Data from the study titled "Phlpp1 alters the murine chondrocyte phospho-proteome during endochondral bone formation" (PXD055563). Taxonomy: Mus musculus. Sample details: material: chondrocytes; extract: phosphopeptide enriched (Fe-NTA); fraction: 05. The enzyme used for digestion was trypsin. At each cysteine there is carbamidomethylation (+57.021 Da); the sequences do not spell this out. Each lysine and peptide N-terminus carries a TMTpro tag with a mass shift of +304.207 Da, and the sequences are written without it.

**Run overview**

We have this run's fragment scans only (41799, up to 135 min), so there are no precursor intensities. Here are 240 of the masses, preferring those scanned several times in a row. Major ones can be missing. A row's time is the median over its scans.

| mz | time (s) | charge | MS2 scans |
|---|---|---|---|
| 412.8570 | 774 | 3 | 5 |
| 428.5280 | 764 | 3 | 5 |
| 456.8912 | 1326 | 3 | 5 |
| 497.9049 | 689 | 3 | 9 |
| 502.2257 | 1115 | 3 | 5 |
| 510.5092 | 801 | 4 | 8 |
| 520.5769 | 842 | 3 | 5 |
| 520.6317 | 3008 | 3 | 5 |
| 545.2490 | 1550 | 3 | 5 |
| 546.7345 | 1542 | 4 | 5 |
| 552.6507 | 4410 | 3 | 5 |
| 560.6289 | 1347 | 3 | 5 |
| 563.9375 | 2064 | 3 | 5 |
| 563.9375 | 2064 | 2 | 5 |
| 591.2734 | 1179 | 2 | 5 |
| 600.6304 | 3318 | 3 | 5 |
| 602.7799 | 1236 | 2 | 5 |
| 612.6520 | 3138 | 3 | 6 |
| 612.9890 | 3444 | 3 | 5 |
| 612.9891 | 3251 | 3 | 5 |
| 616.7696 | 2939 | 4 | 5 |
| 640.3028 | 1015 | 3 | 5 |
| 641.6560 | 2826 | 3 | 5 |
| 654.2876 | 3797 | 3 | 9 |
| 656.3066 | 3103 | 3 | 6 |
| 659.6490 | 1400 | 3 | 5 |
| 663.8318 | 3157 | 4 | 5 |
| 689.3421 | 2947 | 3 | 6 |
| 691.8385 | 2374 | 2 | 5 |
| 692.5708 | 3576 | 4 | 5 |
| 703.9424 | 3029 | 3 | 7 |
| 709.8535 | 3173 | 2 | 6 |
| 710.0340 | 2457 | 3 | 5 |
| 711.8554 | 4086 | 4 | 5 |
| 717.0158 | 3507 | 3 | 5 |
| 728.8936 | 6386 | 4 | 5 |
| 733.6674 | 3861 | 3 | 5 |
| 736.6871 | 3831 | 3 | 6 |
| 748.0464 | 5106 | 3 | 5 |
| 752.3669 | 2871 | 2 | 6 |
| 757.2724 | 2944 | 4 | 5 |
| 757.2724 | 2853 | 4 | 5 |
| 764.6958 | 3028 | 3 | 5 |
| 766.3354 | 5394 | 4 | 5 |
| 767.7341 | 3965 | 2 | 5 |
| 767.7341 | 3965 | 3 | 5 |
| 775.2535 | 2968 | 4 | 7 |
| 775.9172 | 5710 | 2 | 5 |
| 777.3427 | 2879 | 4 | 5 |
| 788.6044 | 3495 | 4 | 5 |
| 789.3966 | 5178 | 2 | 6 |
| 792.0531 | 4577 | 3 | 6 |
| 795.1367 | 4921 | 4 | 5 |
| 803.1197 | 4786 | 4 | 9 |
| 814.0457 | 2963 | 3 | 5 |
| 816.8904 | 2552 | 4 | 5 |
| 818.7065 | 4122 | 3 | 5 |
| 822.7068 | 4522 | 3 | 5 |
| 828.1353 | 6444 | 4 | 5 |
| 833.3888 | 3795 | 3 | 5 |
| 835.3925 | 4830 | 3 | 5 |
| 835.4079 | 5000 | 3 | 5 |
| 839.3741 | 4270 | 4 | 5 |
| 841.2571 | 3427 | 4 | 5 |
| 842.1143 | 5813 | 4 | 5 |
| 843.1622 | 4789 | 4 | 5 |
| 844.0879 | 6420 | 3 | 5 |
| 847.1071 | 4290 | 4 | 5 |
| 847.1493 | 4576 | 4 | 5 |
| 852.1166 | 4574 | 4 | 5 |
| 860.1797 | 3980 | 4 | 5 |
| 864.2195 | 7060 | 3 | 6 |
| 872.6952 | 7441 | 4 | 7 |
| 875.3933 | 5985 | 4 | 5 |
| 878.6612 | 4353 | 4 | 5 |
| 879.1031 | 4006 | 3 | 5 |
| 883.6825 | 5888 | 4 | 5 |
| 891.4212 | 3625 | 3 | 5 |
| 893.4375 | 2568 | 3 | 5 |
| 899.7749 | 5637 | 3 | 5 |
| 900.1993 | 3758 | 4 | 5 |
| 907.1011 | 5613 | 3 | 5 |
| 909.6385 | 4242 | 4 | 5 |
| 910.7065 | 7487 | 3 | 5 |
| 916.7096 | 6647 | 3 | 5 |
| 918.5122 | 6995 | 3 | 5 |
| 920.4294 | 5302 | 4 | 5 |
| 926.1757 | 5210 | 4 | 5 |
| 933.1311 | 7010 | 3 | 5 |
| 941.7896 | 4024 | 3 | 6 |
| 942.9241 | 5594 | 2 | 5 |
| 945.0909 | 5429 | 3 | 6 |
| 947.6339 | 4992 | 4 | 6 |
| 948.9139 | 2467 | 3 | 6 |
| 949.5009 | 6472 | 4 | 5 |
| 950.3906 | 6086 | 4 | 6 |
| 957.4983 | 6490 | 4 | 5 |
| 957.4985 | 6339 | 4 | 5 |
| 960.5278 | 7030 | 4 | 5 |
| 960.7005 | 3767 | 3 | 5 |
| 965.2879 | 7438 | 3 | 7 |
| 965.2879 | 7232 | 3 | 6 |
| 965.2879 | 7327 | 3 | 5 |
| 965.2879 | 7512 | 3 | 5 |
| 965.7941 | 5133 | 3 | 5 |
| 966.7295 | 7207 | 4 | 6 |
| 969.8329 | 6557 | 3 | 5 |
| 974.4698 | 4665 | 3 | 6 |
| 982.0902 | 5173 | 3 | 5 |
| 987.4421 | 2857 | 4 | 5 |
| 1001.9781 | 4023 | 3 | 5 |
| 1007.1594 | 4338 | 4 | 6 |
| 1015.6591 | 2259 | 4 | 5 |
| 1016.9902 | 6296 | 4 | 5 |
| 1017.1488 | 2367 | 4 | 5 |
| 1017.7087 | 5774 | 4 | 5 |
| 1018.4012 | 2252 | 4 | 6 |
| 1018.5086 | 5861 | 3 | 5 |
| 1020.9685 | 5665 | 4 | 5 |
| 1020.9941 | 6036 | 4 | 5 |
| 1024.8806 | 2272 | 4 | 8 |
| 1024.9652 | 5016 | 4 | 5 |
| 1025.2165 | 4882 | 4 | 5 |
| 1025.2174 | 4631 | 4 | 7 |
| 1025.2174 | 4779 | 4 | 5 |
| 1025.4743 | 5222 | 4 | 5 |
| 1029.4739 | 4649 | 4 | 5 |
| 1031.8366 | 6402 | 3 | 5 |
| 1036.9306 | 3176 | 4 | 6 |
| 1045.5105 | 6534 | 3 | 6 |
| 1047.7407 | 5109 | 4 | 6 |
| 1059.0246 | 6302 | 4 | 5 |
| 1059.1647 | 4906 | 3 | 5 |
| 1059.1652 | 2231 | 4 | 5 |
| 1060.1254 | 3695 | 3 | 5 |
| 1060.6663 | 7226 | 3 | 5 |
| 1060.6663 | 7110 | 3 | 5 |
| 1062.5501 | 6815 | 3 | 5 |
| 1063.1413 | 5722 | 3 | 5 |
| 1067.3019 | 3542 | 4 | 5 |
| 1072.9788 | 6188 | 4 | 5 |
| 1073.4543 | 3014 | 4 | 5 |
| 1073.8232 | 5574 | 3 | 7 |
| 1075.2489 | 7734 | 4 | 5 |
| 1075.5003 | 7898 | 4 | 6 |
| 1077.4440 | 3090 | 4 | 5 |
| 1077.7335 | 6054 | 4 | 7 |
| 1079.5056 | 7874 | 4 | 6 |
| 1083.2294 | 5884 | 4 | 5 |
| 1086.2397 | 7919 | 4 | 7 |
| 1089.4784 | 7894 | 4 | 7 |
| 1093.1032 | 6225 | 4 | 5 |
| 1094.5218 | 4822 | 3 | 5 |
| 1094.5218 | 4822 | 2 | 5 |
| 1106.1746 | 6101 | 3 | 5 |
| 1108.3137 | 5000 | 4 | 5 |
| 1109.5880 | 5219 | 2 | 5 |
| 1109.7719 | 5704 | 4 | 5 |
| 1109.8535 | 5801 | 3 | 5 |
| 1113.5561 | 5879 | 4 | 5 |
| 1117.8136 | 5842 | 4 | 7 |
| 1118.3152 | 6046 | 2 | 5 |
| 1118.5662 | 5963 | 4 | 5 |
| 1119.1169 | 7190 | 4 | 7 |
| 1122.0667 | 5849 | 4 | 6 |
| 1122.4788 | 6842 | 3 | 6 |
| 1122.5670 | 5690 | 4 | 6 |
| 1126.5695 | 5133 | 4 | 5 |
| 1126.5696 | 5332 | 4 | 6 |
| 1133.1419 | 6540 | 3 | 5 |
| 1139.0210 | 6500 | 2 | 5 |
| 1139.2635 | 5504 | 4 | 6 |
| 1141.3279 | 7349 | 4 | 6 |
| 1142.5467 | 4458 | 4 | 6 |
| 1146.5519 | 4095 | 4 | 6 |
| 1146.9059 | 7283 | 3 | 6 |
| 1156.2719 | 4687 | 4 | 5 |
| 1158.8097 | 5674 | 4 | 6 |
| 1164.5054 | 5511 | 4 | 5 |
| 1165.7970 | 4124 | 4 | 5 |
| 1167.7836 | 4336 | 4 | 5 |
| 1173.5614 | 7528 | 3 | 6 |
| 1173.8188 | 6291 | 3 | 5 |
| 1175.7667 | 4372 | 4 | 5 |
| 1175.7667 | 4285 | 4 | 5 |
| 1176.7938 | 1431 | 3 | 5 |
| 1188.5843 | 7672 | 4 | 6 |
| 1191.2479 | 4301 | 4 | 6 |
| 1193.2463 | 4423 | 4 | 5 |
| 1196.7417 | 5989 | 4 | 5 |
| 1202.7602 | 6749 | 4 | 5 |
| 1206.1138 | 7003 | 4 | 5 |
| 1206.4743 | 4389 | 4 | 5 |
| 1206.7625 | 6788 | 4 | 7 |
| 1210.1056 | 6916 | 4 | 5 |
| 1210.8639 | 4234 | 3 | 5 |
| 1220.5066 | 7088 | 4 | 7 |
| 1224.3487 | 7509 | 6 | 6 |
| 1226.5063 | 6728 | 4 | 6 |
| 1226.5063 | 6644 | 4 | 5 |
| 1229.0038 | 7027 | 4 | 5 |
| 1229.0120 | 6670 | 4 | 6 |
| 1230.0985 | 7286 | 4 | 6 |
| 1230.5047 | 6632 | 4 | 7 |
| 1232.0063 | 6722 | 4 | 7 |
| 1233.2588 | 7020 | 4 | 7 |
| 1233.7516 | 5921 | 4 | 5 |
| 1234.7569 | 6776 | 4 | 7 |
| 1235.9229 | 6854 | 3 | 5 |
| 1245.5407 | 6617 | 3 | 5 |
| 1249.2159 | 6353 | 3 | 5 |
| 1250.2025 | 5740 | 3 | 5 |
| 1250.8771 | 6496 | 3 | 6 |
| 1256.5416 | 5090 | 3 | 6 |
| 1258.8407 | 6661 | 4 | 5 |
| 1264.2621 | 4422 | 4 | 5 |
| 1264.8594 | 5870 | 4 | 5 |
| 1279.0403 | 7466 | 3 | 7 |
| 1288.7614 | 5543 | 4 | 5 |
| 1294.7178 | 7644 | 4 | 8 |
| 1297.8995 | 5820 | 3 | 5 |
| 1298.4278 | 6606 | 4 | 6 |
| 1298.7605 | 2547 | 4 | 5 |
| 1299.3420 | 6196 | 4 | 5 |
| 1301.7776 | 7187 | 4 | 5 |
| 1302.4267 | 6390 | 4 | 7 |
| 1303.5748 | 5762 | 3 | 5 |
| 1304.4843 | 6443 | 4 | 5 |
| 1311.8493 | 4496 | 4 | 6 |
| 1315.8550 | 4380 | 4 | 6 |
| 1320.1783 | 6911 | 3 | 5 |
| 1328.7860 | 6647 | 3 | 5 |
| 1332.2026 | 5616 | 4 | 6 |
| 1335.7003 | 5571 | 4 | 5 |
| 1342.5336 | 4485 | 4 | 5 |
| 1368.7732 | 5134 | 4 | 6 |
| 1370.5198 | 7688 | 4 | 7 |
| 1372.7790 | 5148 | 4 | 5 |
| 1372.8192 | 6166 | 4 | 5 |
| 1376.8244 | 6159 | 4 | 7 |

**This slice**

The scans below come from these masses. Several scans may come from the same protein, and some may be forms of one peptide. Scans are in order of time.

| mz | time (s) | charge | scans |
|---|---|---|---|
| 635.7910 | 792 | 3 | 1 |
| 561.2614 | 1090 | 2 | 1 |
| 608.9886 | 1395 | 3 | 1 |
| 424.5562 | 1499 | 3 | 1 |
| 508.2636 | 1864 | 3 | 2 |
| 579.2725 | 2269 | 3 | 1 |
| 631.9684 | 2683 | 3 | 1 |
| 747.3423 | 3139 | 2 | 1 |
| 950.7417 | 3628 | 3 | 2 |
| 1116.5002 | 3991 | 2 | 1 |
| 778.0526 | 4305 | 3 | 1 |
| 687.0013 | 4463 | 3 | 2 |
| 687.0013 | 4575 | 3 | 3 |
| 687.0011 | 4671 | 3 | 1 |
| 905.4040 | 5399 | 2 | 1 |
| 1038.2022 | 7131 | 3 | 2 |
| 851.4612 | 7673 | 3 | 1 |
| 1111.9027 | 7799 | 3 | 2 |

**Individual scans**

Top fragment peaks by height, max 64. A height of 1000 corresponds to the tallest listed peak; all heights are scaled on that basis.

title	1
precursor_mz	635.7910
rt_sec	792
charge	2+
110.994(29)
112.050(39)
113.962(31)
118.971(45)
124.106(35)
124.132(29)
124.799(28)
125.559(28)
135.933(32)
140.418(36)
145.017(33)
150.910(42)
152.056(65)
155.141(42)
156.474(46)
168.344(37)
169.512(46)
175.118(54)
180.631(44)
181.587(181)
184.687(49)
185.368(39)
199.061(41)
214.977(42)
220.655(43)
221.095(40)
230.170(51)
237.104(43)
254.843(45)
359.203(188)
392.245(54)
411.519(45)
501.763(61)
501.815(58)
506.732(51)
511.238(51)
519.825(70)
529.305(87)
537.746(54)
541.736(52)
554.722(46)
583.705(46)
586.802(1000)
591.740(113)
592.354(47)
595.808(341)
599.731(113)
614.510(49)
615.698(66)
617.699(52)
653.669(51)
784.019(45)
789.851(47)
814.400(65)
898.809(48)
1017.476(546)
Fragment ions:
y1: 175.118
y3: 359.203
b1: 392.245
b2: 529.305
p-H3PO4 2+: 586.802
b5-H3PO4: 814.400
Possible peptides:
- SHSES[Phospho]PSR: likely
- SHS[Phospho]ESPSR: unlikely
The peaks do not settle the modification site.

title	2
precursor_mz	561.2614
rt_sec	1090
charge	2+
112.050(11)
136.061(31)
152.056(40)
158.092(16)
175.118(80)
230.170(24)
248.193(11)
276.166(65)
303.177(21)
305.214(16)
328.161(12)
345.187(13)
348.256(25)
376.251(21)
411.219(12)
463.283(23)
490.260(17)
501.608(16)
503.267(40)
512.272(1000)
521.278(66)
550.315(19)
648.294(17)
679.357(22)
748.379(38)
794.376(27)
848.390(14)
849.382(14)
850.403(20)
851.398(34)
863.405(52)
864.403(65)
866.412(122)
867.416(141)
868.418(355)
Fragment ions:
y1-NH3: 158.092
y1: 175.118
y2: 276.166
intact tag: 305.214
y3-H3PO4: 345.187
a1: 348.256
b1: 376.251
b2: 463.283
p-H3PO4 2+: 512.272
b3: 550.315
y6-H3PO4: 648.294
b4: 679.357
b5-H3PO4: 748.379
Possible peptides:
- ASSES[Phospho]TR: confident

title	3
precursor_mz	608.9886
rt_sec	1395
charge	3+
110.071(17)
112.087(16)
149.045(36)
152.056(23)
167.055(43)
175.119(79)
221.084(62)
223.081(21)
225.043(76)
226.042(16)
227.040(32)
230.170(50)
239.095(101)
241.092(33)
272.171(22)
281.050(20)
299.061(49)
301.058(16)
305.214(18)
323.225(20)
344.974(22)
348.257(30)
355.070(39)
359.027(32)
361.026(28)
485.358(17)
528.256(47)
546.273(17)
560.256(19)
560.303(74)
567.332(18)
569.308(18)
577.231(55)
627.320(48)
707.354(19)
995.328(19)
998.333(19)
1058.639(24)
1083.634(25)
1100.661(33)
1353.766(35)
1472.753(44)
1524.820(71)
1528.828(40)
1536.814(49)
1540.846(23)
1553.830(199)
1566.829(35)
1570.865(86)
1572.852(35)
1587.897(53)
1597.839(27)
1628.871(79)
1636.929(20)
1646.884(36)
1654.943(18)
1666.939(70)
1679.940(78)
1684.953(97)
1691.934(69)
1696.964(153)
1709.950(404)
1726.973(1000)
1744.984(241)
Fragment ions:
R-NH3 immonium: 112.087
y1: 175.119
intact tag: 305.214
y6-H3PO4: 627.320
b6-NH3: 1083.634
b6: 1100.661
b9-H3PO4: 1353.766
Possible peptides:
- RQNQLRPS[Phospho]SAQR: possible
- RQNQLRPSS[Phospho]AQR: possible
The peaks do not settle the modification site.

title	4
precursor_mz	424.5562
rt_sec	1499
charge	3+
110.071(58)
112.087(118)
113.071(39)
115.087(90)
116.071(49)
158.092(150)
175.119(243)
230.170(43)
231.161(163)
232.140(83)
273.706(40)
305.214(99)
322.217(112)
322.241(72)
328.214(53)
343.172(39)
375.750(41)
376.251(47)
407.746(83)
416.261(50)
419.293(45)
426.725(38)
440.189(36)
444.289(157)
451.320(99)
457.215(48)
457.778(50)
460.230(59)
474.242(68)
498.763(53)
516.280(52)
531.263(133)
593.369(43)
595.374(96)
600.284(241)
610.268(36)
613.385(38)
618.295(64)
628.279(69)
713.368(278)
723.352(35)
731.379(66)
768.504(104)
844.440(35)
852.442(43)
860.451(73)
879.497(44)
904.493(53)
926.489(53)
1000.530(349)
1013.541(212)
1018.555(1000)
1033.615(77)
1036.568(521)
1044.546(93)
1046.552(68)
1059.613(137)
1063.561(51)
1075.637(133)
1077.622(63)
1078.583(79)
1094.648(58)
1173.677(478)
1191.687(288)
Fragment ions:
R-NH3 immonium: 112.087
y1-NH3: 158.092
y1: 175.119
b1 2+: 231.161
y2: 232.140
intact tag: 305.214
b3-H3PO4 2+: 322.217
y3-NH3: 343.172
b5-H3PO4 2+: 407.746
y4-NH3: 457.215
y4: 474.242
y5: 531.263
y6-H3PO4: 600.284
y7-H3PO4: 713.368
Possible peptides:
- RLS[Phospho]GNQGR: confident

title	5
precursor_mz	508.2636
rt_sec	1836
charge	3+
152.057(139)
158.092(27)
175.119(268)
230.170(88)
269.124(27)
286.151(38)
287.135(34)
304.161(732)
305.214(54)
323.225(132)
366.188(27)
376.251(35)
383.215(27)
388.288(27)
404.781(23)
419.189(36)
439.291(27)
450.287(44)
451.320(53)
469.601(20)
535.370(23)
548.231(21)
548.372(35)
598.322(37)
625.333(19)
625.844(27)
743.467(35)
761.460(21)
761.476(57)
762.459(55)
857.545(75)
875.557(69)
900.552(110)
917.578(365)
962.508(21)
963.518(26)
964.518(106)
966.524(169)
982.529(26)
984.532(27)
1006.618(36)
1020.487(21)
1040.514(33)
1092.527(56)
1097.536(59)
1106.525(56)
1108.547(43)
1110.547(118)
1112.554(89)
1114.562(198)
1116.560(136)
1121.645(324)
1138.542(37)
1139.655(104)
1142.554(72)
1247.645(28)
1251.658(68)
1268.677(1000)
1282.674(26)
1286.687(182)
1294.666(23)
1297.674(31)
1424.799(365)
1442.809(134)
Fragment ions:
y1-NH3: 158.092
y1: 175.119
y2-H2O: 286.151
y2-NH3: 287.135
y2: 304.161
intact tag: 305.214
b1: 376.251
b2 2+: 404.781
y3: 419.189
b3-H3PO4 2+: 439.291
y4: 548.231
b6-H3PO4 2+: 625.844
b4-H3PO4: 1006.618
b5-H3PO4: 1121.645
Possible peptides:
- AKS[Phospho]EDER: confident

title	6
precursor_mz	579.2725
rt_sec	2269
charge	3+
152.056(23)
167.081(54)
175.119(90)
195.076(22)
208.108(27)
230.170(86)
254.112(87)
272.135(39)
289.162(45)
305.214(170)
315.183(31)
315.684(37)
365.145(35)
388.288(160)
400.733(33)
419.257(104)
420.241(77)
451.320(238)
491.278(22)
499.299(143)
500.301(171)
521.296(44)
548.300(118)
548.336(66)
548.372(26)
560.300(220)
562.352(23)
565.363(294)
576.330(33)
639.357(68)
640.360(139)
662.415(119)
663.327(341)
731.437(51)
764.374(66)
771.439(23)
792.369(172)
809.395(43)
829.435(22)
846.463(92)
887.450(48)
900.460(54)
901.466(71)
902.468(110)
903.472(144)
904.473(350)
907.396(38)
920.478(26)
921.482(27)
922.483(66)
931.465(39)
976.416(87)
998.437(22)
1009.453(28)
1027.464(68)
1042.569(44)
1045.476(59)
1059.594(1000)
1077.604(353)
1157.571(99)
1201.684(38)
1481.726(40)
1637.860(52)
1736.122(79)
Fragment ions:
intact tag: 305.214
b1: 419.257
y1: 451.320
b2: 548.300
y2-NH3: 548.336
y2: 565.363
y3: 662.415
b3: 663.327
y4-H3PO4: 731.437
a4: 764.374
b4: 792.369
y5-H3PO4: 846.463
b5: 907.396
b6-H3PO4: 976.416
Possible peptides:
- NEDEDS[Phospho]PNK: confident

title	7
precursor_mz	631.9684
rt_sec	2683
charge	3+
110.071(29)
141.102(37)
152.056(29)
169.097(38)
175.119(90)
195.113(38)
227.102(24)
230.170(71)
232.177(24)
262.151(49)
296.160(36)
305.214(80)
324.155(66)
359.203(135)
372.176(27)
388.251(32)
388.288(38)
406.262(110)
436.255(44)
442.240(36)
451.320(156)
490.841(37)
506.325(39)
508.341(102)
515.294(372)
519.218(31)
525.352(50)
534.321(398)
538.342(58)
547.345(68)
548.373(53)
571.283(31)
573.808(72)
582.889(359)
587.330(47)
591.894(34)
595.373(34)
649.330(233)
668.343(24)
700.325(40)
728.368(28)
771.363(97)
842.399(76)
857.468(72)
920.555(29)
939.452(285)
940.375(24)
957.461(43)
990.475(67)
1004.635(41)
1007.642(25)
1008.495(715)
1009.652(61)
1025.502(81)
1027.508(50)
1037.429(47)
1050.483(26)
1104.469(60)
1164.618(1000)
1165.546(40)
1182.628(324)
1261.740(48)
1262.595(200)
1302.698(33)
Fragment ions:
y1: 175.119
y2: 262.151
intact tag: 305.214
int(PPE): 324.155
y3: 359.203
b1: 406.262
y4-H3PO4: 442.240
a2: 506.325
y9 2+: 519.218
b2: 534.321
y5-H3PO4: 571.283
y6-H3PO4: 700.325
y7-H3PO4: 771.363
y8-H3PO4: 842.399
b5: 857.468
y9-H3PO4: 939.452
y8: 940.375
y9: 1037.429
y11-H3PO4: 1165.546
y12-H3PO4: 1262.595
Possible peptides:
- TQPPEPAAEET[Phospho]PSR: confident

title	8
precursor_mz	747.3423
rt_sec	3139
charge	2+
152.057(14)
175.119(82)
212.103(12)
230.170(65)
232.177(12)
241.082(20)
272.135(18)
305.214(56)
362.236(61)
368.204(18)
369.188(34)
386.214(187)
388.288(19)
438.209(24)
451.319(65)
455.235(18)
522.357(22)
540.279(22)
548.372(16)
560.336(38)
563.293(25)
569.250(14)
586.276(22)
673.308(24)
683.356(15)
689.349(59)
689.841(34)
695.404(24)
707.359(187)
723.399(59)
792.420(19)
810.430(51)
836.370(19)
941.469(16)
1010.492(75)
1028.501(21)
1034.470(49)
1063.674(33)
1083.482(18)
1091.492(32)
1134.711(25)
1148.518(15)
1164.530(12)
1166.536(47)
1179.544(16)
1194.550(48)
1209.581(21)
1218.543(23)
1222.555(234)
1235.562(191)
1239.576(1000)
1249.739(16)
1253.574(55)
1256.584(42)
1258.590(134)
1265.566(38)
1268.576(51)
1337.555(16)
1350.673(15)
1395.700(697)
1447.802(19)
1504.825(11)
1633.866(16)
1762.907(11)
Fragment ions:
y1: 175.119
y2-NH3: 272.135
intact tag: 305.214
b1: 362.236
y3-H2O: 368.204
y3-NH3: 369.188
y3: 386.214
y4-H3PO4: 455.235
b3: 560.336
y5-H3PO4: 586.276
y6-H3PO4: 673.308
a4: 695.404
b4: 723.399
b5-H2O: 792.420
b5: 810.430
y7-H3PO4: 836.370
b6: 941.469
b7-H3PO4: 1010.492
y9-H3PO4: 1034.470
Possible peptides:
- GPTYSMS[Phospho]PNR: confident

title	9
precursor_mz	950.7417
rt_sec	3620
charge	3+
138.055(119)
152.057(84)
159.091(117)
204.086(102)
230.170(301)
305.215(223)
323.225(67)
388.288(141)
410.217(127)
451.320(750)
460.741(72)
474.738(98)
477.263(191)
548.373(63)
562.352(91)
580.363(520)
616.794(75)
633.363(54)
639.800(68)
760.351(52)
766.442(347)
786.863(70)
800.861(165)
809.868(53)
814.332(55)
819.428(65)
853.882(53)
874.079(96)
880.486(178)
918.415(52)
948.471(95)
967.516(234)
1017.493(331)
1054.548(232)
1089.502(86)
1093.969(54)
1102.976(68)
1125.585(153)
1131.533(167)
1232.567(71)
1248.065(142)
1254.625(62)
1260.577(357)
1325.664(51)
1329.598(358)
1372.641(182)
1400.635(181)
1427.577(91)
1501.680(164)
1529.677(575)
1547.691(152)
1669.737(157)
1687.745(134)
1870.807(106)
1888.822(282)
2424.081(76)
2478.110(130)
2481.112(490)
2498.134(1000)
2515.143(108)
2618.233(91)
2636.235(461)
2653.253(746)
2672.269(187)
Fragment ions:
W immonium: 159.091
intact tag: 305.215
b5 2+: 410.217
y1: 451.320
b6 2+: 474.738
b2: 477.263
y2-H2O: 562.352
y2: 580.363
b3: 633.363
y3: 766.442
b12-H3PO4 2+: 814.332
b5: 819.428
y4: 880.486
b6: 948.471
y5: 967.516
b7-H3PO4: 1017.493
y6: 1054.548
y7: 1125.585
b8-H3PO4: 1131.533
y8: 1254.625
b9-H3PO4: 1260.577
y9: 1325.664
b10-H3PO4: 1427.577
Possible peptides:
- GDRGEES[Phospho]NES[Phospho]AEASSNWEK: confident

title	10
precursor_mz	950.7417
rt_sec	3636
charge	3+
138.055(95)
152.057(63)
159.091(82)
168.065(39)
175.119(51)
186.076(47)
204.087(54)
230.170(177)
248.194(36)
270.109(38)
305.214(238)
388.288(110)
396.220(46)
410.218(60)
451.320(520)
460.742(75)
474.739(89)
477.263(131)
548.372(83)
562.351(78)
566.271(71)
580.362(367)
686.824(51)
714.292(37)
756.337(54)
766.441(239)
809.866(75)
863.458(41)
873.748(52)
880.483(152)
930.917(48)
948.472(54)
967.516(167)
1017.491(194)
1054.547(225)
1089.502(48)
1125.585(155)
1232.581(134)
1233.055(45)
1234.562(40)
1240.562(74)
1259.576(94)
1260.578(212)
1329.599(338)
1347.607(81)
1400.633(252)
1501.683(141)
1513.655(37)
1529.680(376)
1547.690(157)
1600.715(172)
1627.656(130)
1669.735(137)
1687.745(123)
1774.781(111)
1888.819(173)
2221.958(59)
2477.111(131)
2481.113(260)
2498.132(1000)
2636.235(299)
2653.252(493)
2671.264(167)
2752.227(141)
The same precursor as scan 9 and at about the same time. The peaks in common include that scan's b6 2+, y1, y2, y3, y4, y5, y6 and y7.
Fragment ions:
W immonium: 159.091
intact tag: 305.214
b5 2+: 410.218
y1: 451.320
b6 2+: 474.739
b2: 477.263
y2-H2O: 562.351
b8-H3PO4 2+: 566.271
y2: 580.362
b10-H3PO4 2+: 714.292
y3: 766.441
y4-NH3: 863.458
y4: 880.483
b6: 948.472
y5: 967.516
b7-H3PO4: 1017.491
y6: 1054.547
y7: 1125.585
b9-H3PO4: 1260.578
b12-H3PO4: 1627.656
Possible peptides:
- GDRGEES[Phospho]NES[Phospho]AEASSNWEK: confident

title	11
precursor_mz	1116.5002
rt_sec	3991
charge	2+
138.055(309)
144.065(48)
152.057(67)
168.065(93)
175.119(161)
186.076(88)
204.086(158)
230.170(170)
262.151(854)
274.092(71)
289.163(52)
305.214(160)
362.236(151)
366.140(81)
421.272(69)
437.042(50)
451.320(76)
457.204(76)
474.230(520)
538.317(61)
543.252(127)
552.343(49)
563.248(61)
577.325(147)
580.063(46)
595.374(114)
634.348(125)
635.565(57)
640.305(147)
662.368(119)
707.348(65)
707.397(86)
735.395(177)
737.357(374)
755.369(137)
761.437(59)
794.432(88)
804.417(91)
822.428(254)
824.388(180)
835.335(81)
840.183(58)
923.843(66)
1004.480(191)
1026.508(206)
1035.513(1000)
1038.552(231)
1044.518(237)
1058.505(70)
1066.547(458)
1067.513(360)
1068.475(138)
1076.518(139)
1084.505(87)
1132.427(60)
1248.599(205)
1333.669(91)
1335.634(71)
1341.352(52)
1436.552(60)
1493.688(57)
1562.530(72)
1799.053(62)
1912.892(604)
Fragment ions:
y1: 175.119
y2: 262.151
intact tag: 305.214
b1: 362.236
a2: 421.272
y4-NH3: 457.204
y4: 474.230
y5-H3PO4: 543.252
b3: 577.325
b4: 634.348
y6-H3PO4: 640.305
a5: 707.397
b5: 735.395
y7-H3PO4: 737.357
a6: 794.432
b6-H2O: 804.417
b6: 822.428
y8-H3PO4: 824.388
y7: 835.335
a8: 1038.552
b8: 1066.547
p-H3PO4 2+: 1067.513
y10-H3PO4: 1068.475
p-CH4SO 2+: 1084.505
b11-CH4SO: 1333.669
Possible peptides:
- GSQGTSPFPM[Oxidation]SPPS[Phospho]PDSR: confident

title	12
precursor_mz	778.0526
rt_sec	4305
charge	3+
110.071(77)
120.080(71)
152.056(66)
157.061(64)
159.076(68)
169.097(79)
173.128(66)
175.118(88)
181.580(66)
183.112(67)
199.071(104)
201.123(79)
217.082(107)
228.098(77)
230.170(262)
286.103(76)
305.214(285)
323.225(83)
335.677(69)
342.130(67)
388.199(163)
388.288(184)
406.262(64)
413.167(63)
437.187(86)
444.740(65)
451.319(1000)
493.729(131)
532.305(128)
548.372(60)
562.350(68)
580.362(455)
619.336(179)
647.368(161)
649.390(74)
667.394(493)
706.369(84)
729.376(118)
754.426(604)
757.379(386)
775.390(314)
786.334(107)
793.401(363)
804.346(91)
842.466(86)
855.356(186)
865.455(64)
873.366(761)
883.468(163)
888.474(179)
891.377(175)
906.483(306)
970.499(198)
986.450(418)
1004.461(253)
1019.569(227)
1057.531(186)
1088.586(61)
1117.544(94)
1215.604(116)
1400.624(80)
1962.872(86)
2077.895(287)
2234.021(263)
Fragment ions:
int(SA): 159.076
int(SI-CO): 173.128
int(SI-H2O): 183.112
int(SE-H2O): 199.071
int(SI): 201.123
int(SE): 217.082
intact tag: 305.214
b1: 406.262
y1: 451.319
b3-H3PO4: 532.305
y2-H2O: 562.350
y2: 580.362
b4-H3PO4: 619.336
y3-H2O: 649.390
y3: 667.394
b5-H3PO4: 706.369
y4: 754.426
b5-H2O: 786.334
b6-H3PO4: 793.401
b5: 804.346
y5-H2O: 865.455
b6-H2O: 873.366
y5: 883.468
b6: 891.377
b7-H3PO4: 906.483
y6: 970.499
b7-H2O: 986.450
b7: 1004.461
b8-H3PO4: 1019.569
y7: 1057.531
b8: 1117.544
y9: 1215.604
Possible peptides:
- TGS[Phospho]SSSILSASSESSEK: probable
- TGSS[Phospho]SSILSASSESSEK: unlikely
The peaks do not settle the modification site.

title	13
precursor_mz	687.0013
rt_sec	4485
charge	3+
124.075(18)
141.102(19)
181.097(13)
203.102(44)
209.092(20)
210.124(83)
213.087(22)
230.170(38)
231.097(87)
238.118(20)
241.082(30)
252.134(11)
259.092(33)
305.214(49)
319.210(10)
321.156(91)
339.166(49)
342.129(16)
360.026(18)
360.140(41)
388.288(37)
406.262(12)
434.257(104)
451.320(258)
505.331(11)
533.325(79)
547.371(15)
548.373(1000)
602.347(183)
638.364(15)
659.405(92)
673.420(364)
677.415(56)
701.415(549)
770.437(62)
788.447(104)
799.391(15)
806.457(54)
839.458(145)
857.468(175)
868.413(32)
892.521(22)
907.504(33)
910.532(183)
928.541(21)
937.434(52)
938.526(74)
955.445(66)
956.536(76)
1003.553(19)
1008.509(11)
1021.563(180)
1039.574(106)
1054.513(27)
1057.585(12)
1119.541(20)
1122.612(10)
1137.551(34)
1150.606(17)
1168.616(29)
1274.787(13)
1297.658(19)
Fragment ions:
int(TE-CO): 203.102
int(TE-H2O): 213.087
int(TE): 231.097
int(EE-H2O): 241.082
int(EE): 259.092
intact tag: 305.214
int(TEE-H2O): 342.129
int(TEE): 360.140
a1: 406.262
b1: 434.257
y1: 451.320
a2: 505.331
b2: 533.325
y2: 548.373
b3-H3PO4: 602.347
y3-H2O: 659.405
y3: 677.415
b4-H3PO4: 701.415
b5-H3PO4: 788.447
b4: 799.391
y4: 806.457
b5-H2O: 868.413
y5: 907.504
b6-H3PO4: 955.445
b7-H3PO4: 1054.513
Possible peptides:
- EVS[Phospho]VSS[Phospho]VTEEPK: possible
- EVS[Phospho]VS[Phospho]SVTEEPK: possible
The peaks do not settle the modification site.

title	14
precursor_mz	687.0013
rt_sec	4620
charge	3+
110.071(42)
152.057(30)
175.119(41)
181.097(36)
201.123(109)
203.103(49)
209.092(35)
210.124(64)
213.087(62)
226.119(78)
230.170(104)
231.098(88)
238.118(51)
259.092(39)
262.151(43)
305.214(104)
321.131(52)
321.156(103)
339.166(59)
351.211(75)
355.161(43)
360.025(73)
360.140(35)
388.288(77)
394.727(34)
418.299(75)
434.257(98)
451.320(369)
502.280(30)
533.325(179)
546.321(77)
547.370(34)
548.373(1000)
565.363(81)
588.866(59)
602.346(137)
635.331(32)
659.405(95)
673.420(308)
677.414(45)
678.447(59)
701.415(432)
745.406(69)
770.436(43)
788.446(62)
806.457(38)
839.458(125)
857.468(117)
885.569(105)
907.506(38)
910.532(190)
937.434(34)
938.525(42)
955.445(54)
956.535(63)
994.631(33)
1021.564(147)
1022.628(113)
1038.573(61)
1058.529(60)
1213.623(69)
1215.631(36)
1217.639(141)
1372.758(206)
Fragment ions:
intact tag: 305.214
int(TEE): 360.140
y4-H2O 2+: 394.727
b1: 434.257
y1: 451.320
b2: 533.325
y2: 548.373
b3-H3PO4: 602.346
y3-H2O: 659.405
y3: 677.414
b4-H3PO4: 701.415
b5-H3PO4: 788.446
y4: 806.457
y5: 907.506
b6-H3PO4: 955.445
Possible peptides:
- EVS[Phospho]VSS[Phospho]VTEEPK: probable
- EVS[Phospho]VS[Phospho]SVTEEPK: unlikely
The peaks do not settle the modification site.

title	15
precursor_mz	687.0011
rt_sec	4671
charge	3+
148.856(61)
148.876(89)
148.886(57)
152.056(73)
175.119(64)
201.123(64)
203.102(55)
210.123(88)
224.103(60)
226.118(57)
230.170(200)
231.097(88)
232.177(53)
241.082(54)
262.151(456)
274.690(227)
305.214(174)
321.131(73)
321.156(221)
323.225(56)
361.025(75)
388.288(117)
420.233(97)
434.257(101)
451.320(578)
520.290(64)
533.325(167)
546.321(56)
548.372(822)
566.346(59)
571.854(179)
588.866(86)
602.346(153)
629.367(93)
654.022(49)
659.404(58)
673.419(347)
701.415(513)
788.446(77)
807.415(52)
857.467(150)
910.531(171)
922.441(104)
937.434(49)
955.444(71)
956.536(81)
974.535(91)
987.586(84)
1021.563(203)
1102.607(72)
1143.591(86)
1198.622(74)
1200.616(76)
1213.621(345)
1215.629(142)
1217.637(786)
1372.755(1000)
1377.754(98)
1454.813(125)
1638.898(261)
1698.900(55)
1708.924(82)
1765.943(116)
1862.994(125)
Fragment ions:
y2 2+: 274.690
intact tag: 305.214
b1: 434.257
y1: 451.320
b2: 533.325
y2: 548.372
b3-H3PO4: 602.346
y3-H2O: 659.404
b4-H3PO4: 701.415
b5-H3PO4: 788.446
b6-H2O: 955.444
Possible peptides:
- EVS[Phospho]VSSVT[Phospho]EEPK: unlikely
- EVS[Phospho]VSS[Phospho]VTEEPK: unlikely
- EVS[Phospho]VS[Phospho]SVTEEPK: unlikely
The peaks do not settle the modification site.

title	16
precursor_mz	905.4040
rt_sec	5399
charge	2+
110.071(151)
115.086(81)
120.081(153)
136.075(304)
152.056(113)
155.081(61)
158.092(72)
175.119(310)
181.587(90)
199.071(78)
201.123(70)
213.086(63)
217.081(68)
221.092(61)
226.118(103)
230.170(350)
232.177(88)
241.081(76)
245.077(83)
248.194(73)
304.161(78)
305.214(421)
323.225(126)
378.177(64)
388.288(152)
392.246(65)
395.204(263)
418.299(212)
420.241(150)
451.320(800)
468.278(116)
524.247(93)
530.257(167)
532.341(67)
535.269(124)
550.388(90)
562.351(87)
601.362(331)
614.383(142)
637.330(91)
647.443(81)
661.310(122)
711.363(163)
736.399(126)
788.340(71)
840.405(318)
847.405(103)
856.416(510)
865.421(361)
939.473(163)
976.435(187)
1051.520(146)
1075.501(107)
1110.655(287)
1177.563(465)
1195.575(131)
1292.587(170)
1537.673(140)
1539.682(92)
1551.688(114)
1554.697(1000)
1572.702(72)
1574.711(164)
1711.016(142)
Fragment ions:
Y immonium: 136.075
y1-NH3: 158.092
y1: 175.119
intact tag: 305.214
y3-NH3: 378.177
a1: 392.246
y3: 395.204
b1: 420.241
y4: 524.247
b2: 535.269
y5: 637.330
b4-H3PO4: 661.310
y6: 736.399
p-H3PO4 2+: 856.416
b6-H3PO4: 976.435
y8: 1051.520
b7-H3PO4: 1075.501
y10-H3PO4: 1177.563
y11-H3PO4: 1292.587
Possible peptides:
- DDGS[Phospho]WEVIEGYR: confident

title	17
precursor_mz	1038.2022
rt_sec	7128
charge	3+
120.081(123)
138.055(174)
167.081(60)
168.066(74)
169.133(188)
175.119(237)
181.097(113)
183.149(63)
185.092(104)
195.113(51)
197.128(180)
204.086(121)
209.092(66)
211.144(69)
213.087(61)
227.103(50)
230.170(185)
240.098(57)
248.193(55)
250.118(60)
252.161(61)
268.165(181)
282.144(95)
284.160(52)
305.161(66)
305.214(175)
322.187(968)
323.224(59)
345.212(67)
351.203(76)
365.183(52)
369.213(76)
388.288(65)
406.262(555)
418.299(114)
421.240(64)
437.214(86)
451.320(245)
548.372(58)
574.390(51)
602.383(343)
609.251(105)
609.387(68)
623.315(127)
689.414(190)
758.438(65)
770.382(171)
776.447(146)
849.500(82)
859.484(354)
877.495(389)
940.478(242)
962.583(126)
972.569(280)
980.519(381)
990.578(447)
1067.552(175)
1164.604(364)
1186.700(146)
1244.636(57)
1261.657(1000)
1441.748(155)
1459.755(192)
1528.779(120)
Fragment ions:
F immonium: 120.081
int(PS-H2O): 167.081
int(PV-CO): 169.133
y1: 175.119
int(LP-CO): 183.149
int(PS): 185.092
int(PP): 195.113
int(PV): 197.128
int(LP): 211.144
int(PVA): 268.165
int(PPS): 282.144
int(PVS): 284.160
y2-NH3: 305.161
intact tag: 305.214
y2: 322.187
int(PVAT): 369.213
b1: 406.262
y3: 437.214
a3: 574.390
b3: 602.383
y5: 623.315
b4: 689.414
b5-H2O: 758.438
y6: 770.382
b5: 776.447
a6: 849.500
b6-H2O: 859.484
b6: 877.495
a7: 962.583
b7-H2O: 972.569
y8: 980.519
b7: 990.578
y9: 1067.552
y10: 1164.604
b9: 1186.700
y11-NH3: 1244.636
y11: 1261.657
y13-H2O: 1441.748
y13: 1459.755
y14-H3PO4: 1528.779
Possible peptides:
- TPVSSTLPVATQS[Phospho]PTPPSPLFSVDFR: probable
- TPVSSTLPVATQSPT[Phospho]PPSPLFSVDFR: unlikely
The peaks do not settle the modification site.

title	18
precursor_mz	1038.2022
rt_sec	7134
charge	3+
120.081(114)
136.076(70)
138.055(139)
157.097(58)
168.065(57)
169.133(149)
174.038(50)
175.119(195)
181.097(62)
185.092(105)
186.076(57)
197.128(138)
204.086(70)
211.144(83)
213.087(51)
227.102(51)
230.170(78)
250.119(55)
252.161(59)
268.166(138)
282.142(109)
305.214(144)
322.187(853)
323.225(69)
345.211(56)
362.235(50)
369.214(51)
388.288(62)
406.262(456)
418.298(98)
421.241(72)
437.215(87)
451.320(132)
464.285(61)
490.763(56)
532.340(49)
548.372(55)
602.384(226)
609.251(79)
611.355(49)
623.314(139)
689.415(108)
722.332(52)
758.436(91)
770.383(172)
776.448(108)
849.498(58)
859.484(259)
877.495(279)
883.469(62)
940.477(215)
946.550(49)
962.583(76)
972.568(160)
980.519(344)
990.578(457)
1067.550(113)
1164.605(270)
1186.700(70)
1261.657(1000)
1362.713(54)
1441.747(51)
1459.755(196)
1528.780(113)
Same precursor as scan 17 and at about the same time. Shared peaks include scan 17's y3, y5, y6, y8, y9, y10, y11 and y13.
Fragment ions:
F immonium: 120.081
int(PS-CO): 157.097
int(PV-CO): 169.133
y1: 175.119
int(PS): 185.092
int(PV): 197.128
int(LP): 211.144
int(PVA): 268.166
int(PPS): 282.142
intact tag: 305.214
y2: 322.187
int(PVAT): 369.214
b1: 406.262
y3: 437.215
y8 2+: 490.763
b3: 602.384
y5: 623.314
b4: 689.415
b5-H2O: 758.436
y6: 770.383
b5: 776.448
a6: 849.498
b6-H2O: 859.484
b6: 877.495
y7: 883.469
a7: 962.583
b7-H2O: 972.568
y8: 980.519
b7: 990.578
y9: 1067.550
y10: 1164.605
b9: 1186.700
y11: 1261.657
y12: 1362.713
y13-H2O: 1441.747
y13: 1459.755
y14-H3PO4: 1528.780
Possible peptides:
- TPVSSTLPVATQS[Phospho]PTPPSPLFSVDFR: probable

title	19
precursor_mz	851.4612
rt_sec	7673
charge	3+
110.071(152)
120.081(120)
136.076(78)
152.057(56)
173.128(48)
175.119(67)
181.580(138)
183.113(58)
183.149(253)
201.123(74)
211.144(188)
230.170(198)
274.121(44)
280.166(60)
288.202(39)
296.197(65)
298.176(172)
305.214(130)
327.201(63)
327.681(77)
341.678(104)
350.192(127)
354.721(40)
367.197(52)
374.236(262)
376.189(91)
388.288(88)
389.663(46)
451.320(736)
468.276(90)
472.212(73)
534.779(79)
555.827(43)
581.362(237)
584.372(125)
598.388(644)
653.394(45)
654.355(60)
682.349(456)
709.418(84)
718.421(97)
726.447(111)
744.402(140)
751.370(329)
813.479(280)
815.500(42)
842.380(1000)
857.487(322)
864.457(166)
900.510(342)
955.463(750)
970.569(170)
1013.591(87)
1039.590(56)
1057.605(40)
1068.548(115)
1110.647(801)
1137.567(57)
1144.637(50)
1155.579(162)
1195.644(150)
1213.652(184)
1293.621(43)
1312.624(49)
Fragment ions:
F immonium: 120.081
int(LS-CO): 173.128
int(LS-H2O): 183.113
int(PL-CO): 183.149
int(LS): 201.123
int(PL): 211.144
int(LC): 274.121
int(SLP-H2O): 280.166
int(SLP): 298.176
intact tag: 305.214
y1: 451.320
b1: 472.212
y7 2+: 555.827
y2-NH3: 581.362
b3-H3PO4: 584.372
y2: 598.388
a3: 654.355
b3: 682.349
y3-NH3: 709.418
y3: 726.447
b4-H3PO4: 744.402
y4: 813.479
b4: 842.380
b5-H3PO4: 857.487
y5: 900.510
b5: 955.463
b6-H3PO4: 970.569
y6: 1013.591
b7-H3PO4: 1057.605
b6: 1068.548
y7: 1110.647
b7-H2O: 1137.567
b8-H3PO4: 1144.637
b7: 1155.579
Possible peptides:
- S[Phospho]PLCLLSSSLPLSSQFK: confident

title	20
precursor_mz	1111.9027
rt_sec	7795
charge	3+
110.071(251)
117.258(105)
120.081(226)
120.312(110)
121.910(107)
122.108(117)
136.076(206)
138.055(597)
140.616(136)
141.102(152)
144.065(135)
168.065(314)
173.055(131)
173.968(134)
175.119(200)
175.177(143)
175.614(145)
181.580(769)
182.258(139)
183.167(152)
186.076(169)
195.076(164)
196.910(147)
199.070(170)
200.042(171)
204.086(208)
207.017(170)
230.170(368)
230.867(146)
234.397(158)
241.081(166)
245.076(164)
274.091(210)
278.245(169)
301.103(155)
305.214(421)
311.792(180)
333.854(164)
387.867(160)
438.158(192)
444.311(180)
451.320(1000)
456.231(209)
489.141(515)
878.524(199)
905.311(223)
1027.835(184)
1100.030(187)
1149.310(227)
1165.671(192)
Fragment ions: no ion series assigned
Possible peptides: unidentified

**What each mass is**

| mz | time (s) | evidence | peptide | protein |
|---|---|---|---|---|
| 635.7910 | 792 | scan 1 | SHSES[Phospho]PSR (site uncertain) | Apc |
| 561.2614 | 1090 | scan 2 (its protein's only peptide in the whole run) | ASSES[Phospho]TR | Tbl2 (rests on one peptide) |
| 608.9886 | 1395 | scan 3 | RQNQLRPS[Phospho]SAQR (site uncertain) | Apc |
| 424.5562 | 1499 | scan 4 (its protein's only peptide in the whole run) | RLS[Phospho]GNQGR | Otud3 (rests on one peptide) |
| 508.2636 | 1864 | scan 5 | AKS[Phospho]EDER | Apc |
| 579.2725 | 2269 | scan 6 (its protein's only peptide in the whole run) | NEDEDS[Phospho]PNK | Rpl31 (rests on one peptide) |
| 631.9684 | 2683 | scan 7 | TQPPEPAAEET[Phospho]PSR | Ahctf1 |
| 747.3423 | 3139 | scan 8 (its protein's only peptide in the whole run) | GPTYSMS[Phospho]PNR | Trafd1 (rests on one peptide) |
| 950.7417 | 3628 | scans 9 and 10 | GDRGEES[Phospho]NES[Phospho]AEASSNWEK | Smarcad1 |
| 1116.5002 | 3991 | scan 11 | GSQGTSPFPM[Oxidation]SPPS[Phospho]PDSR | Ppfibp1 |
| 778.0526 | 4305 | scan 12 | TGS[Phospho]SSSILSASSESSEK (site uncertain) | Apc |
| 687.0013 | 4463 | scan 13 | EVS[Phospho]VSS[Phospho]VTEEPK (site uncertain) | Ahctf1 |
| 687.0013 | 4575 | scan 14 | EVS[Phospho]VSS[Phospho]VTEEPK (site uncertain) | Ahctf1 |
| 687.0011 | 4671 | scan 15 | EVS[Phospho]VSSVT[Phospho]EEPK (site uncertain) | Ahctf1 |
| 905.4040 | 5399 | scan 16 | DDGS[Phospho]WEVIEGYR | Glud1 |
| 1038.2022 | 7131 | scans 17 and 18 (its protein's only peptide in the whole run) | TPVSSTLPVATQS[Phospho]PTPPSPLFSVDFR | Rc3h2 (rests on one peptide) |
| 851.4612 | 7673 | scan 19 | S[Phospho]PLCLLSSSLPLSSQFK | Ahctf1 |
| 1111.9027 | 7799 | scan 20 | not assigned | - |

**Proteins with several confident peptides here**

- Scans 1, 3, 5 and 12: 4 peptides of Adenomatous polyposis coli protein (Apc, Q61315). These scans cover residues 1226-1237, 2531-2538 and 2567-2590 of its 2845 residues.
- Scans 7, 13, 14, 15 and 19: 3 peptides of Protein ELYS (Ahctf1, Q8CJF7). These scans cover residues 1142-1158, 1832-1845 and 1926-1937 of its 2243 residues.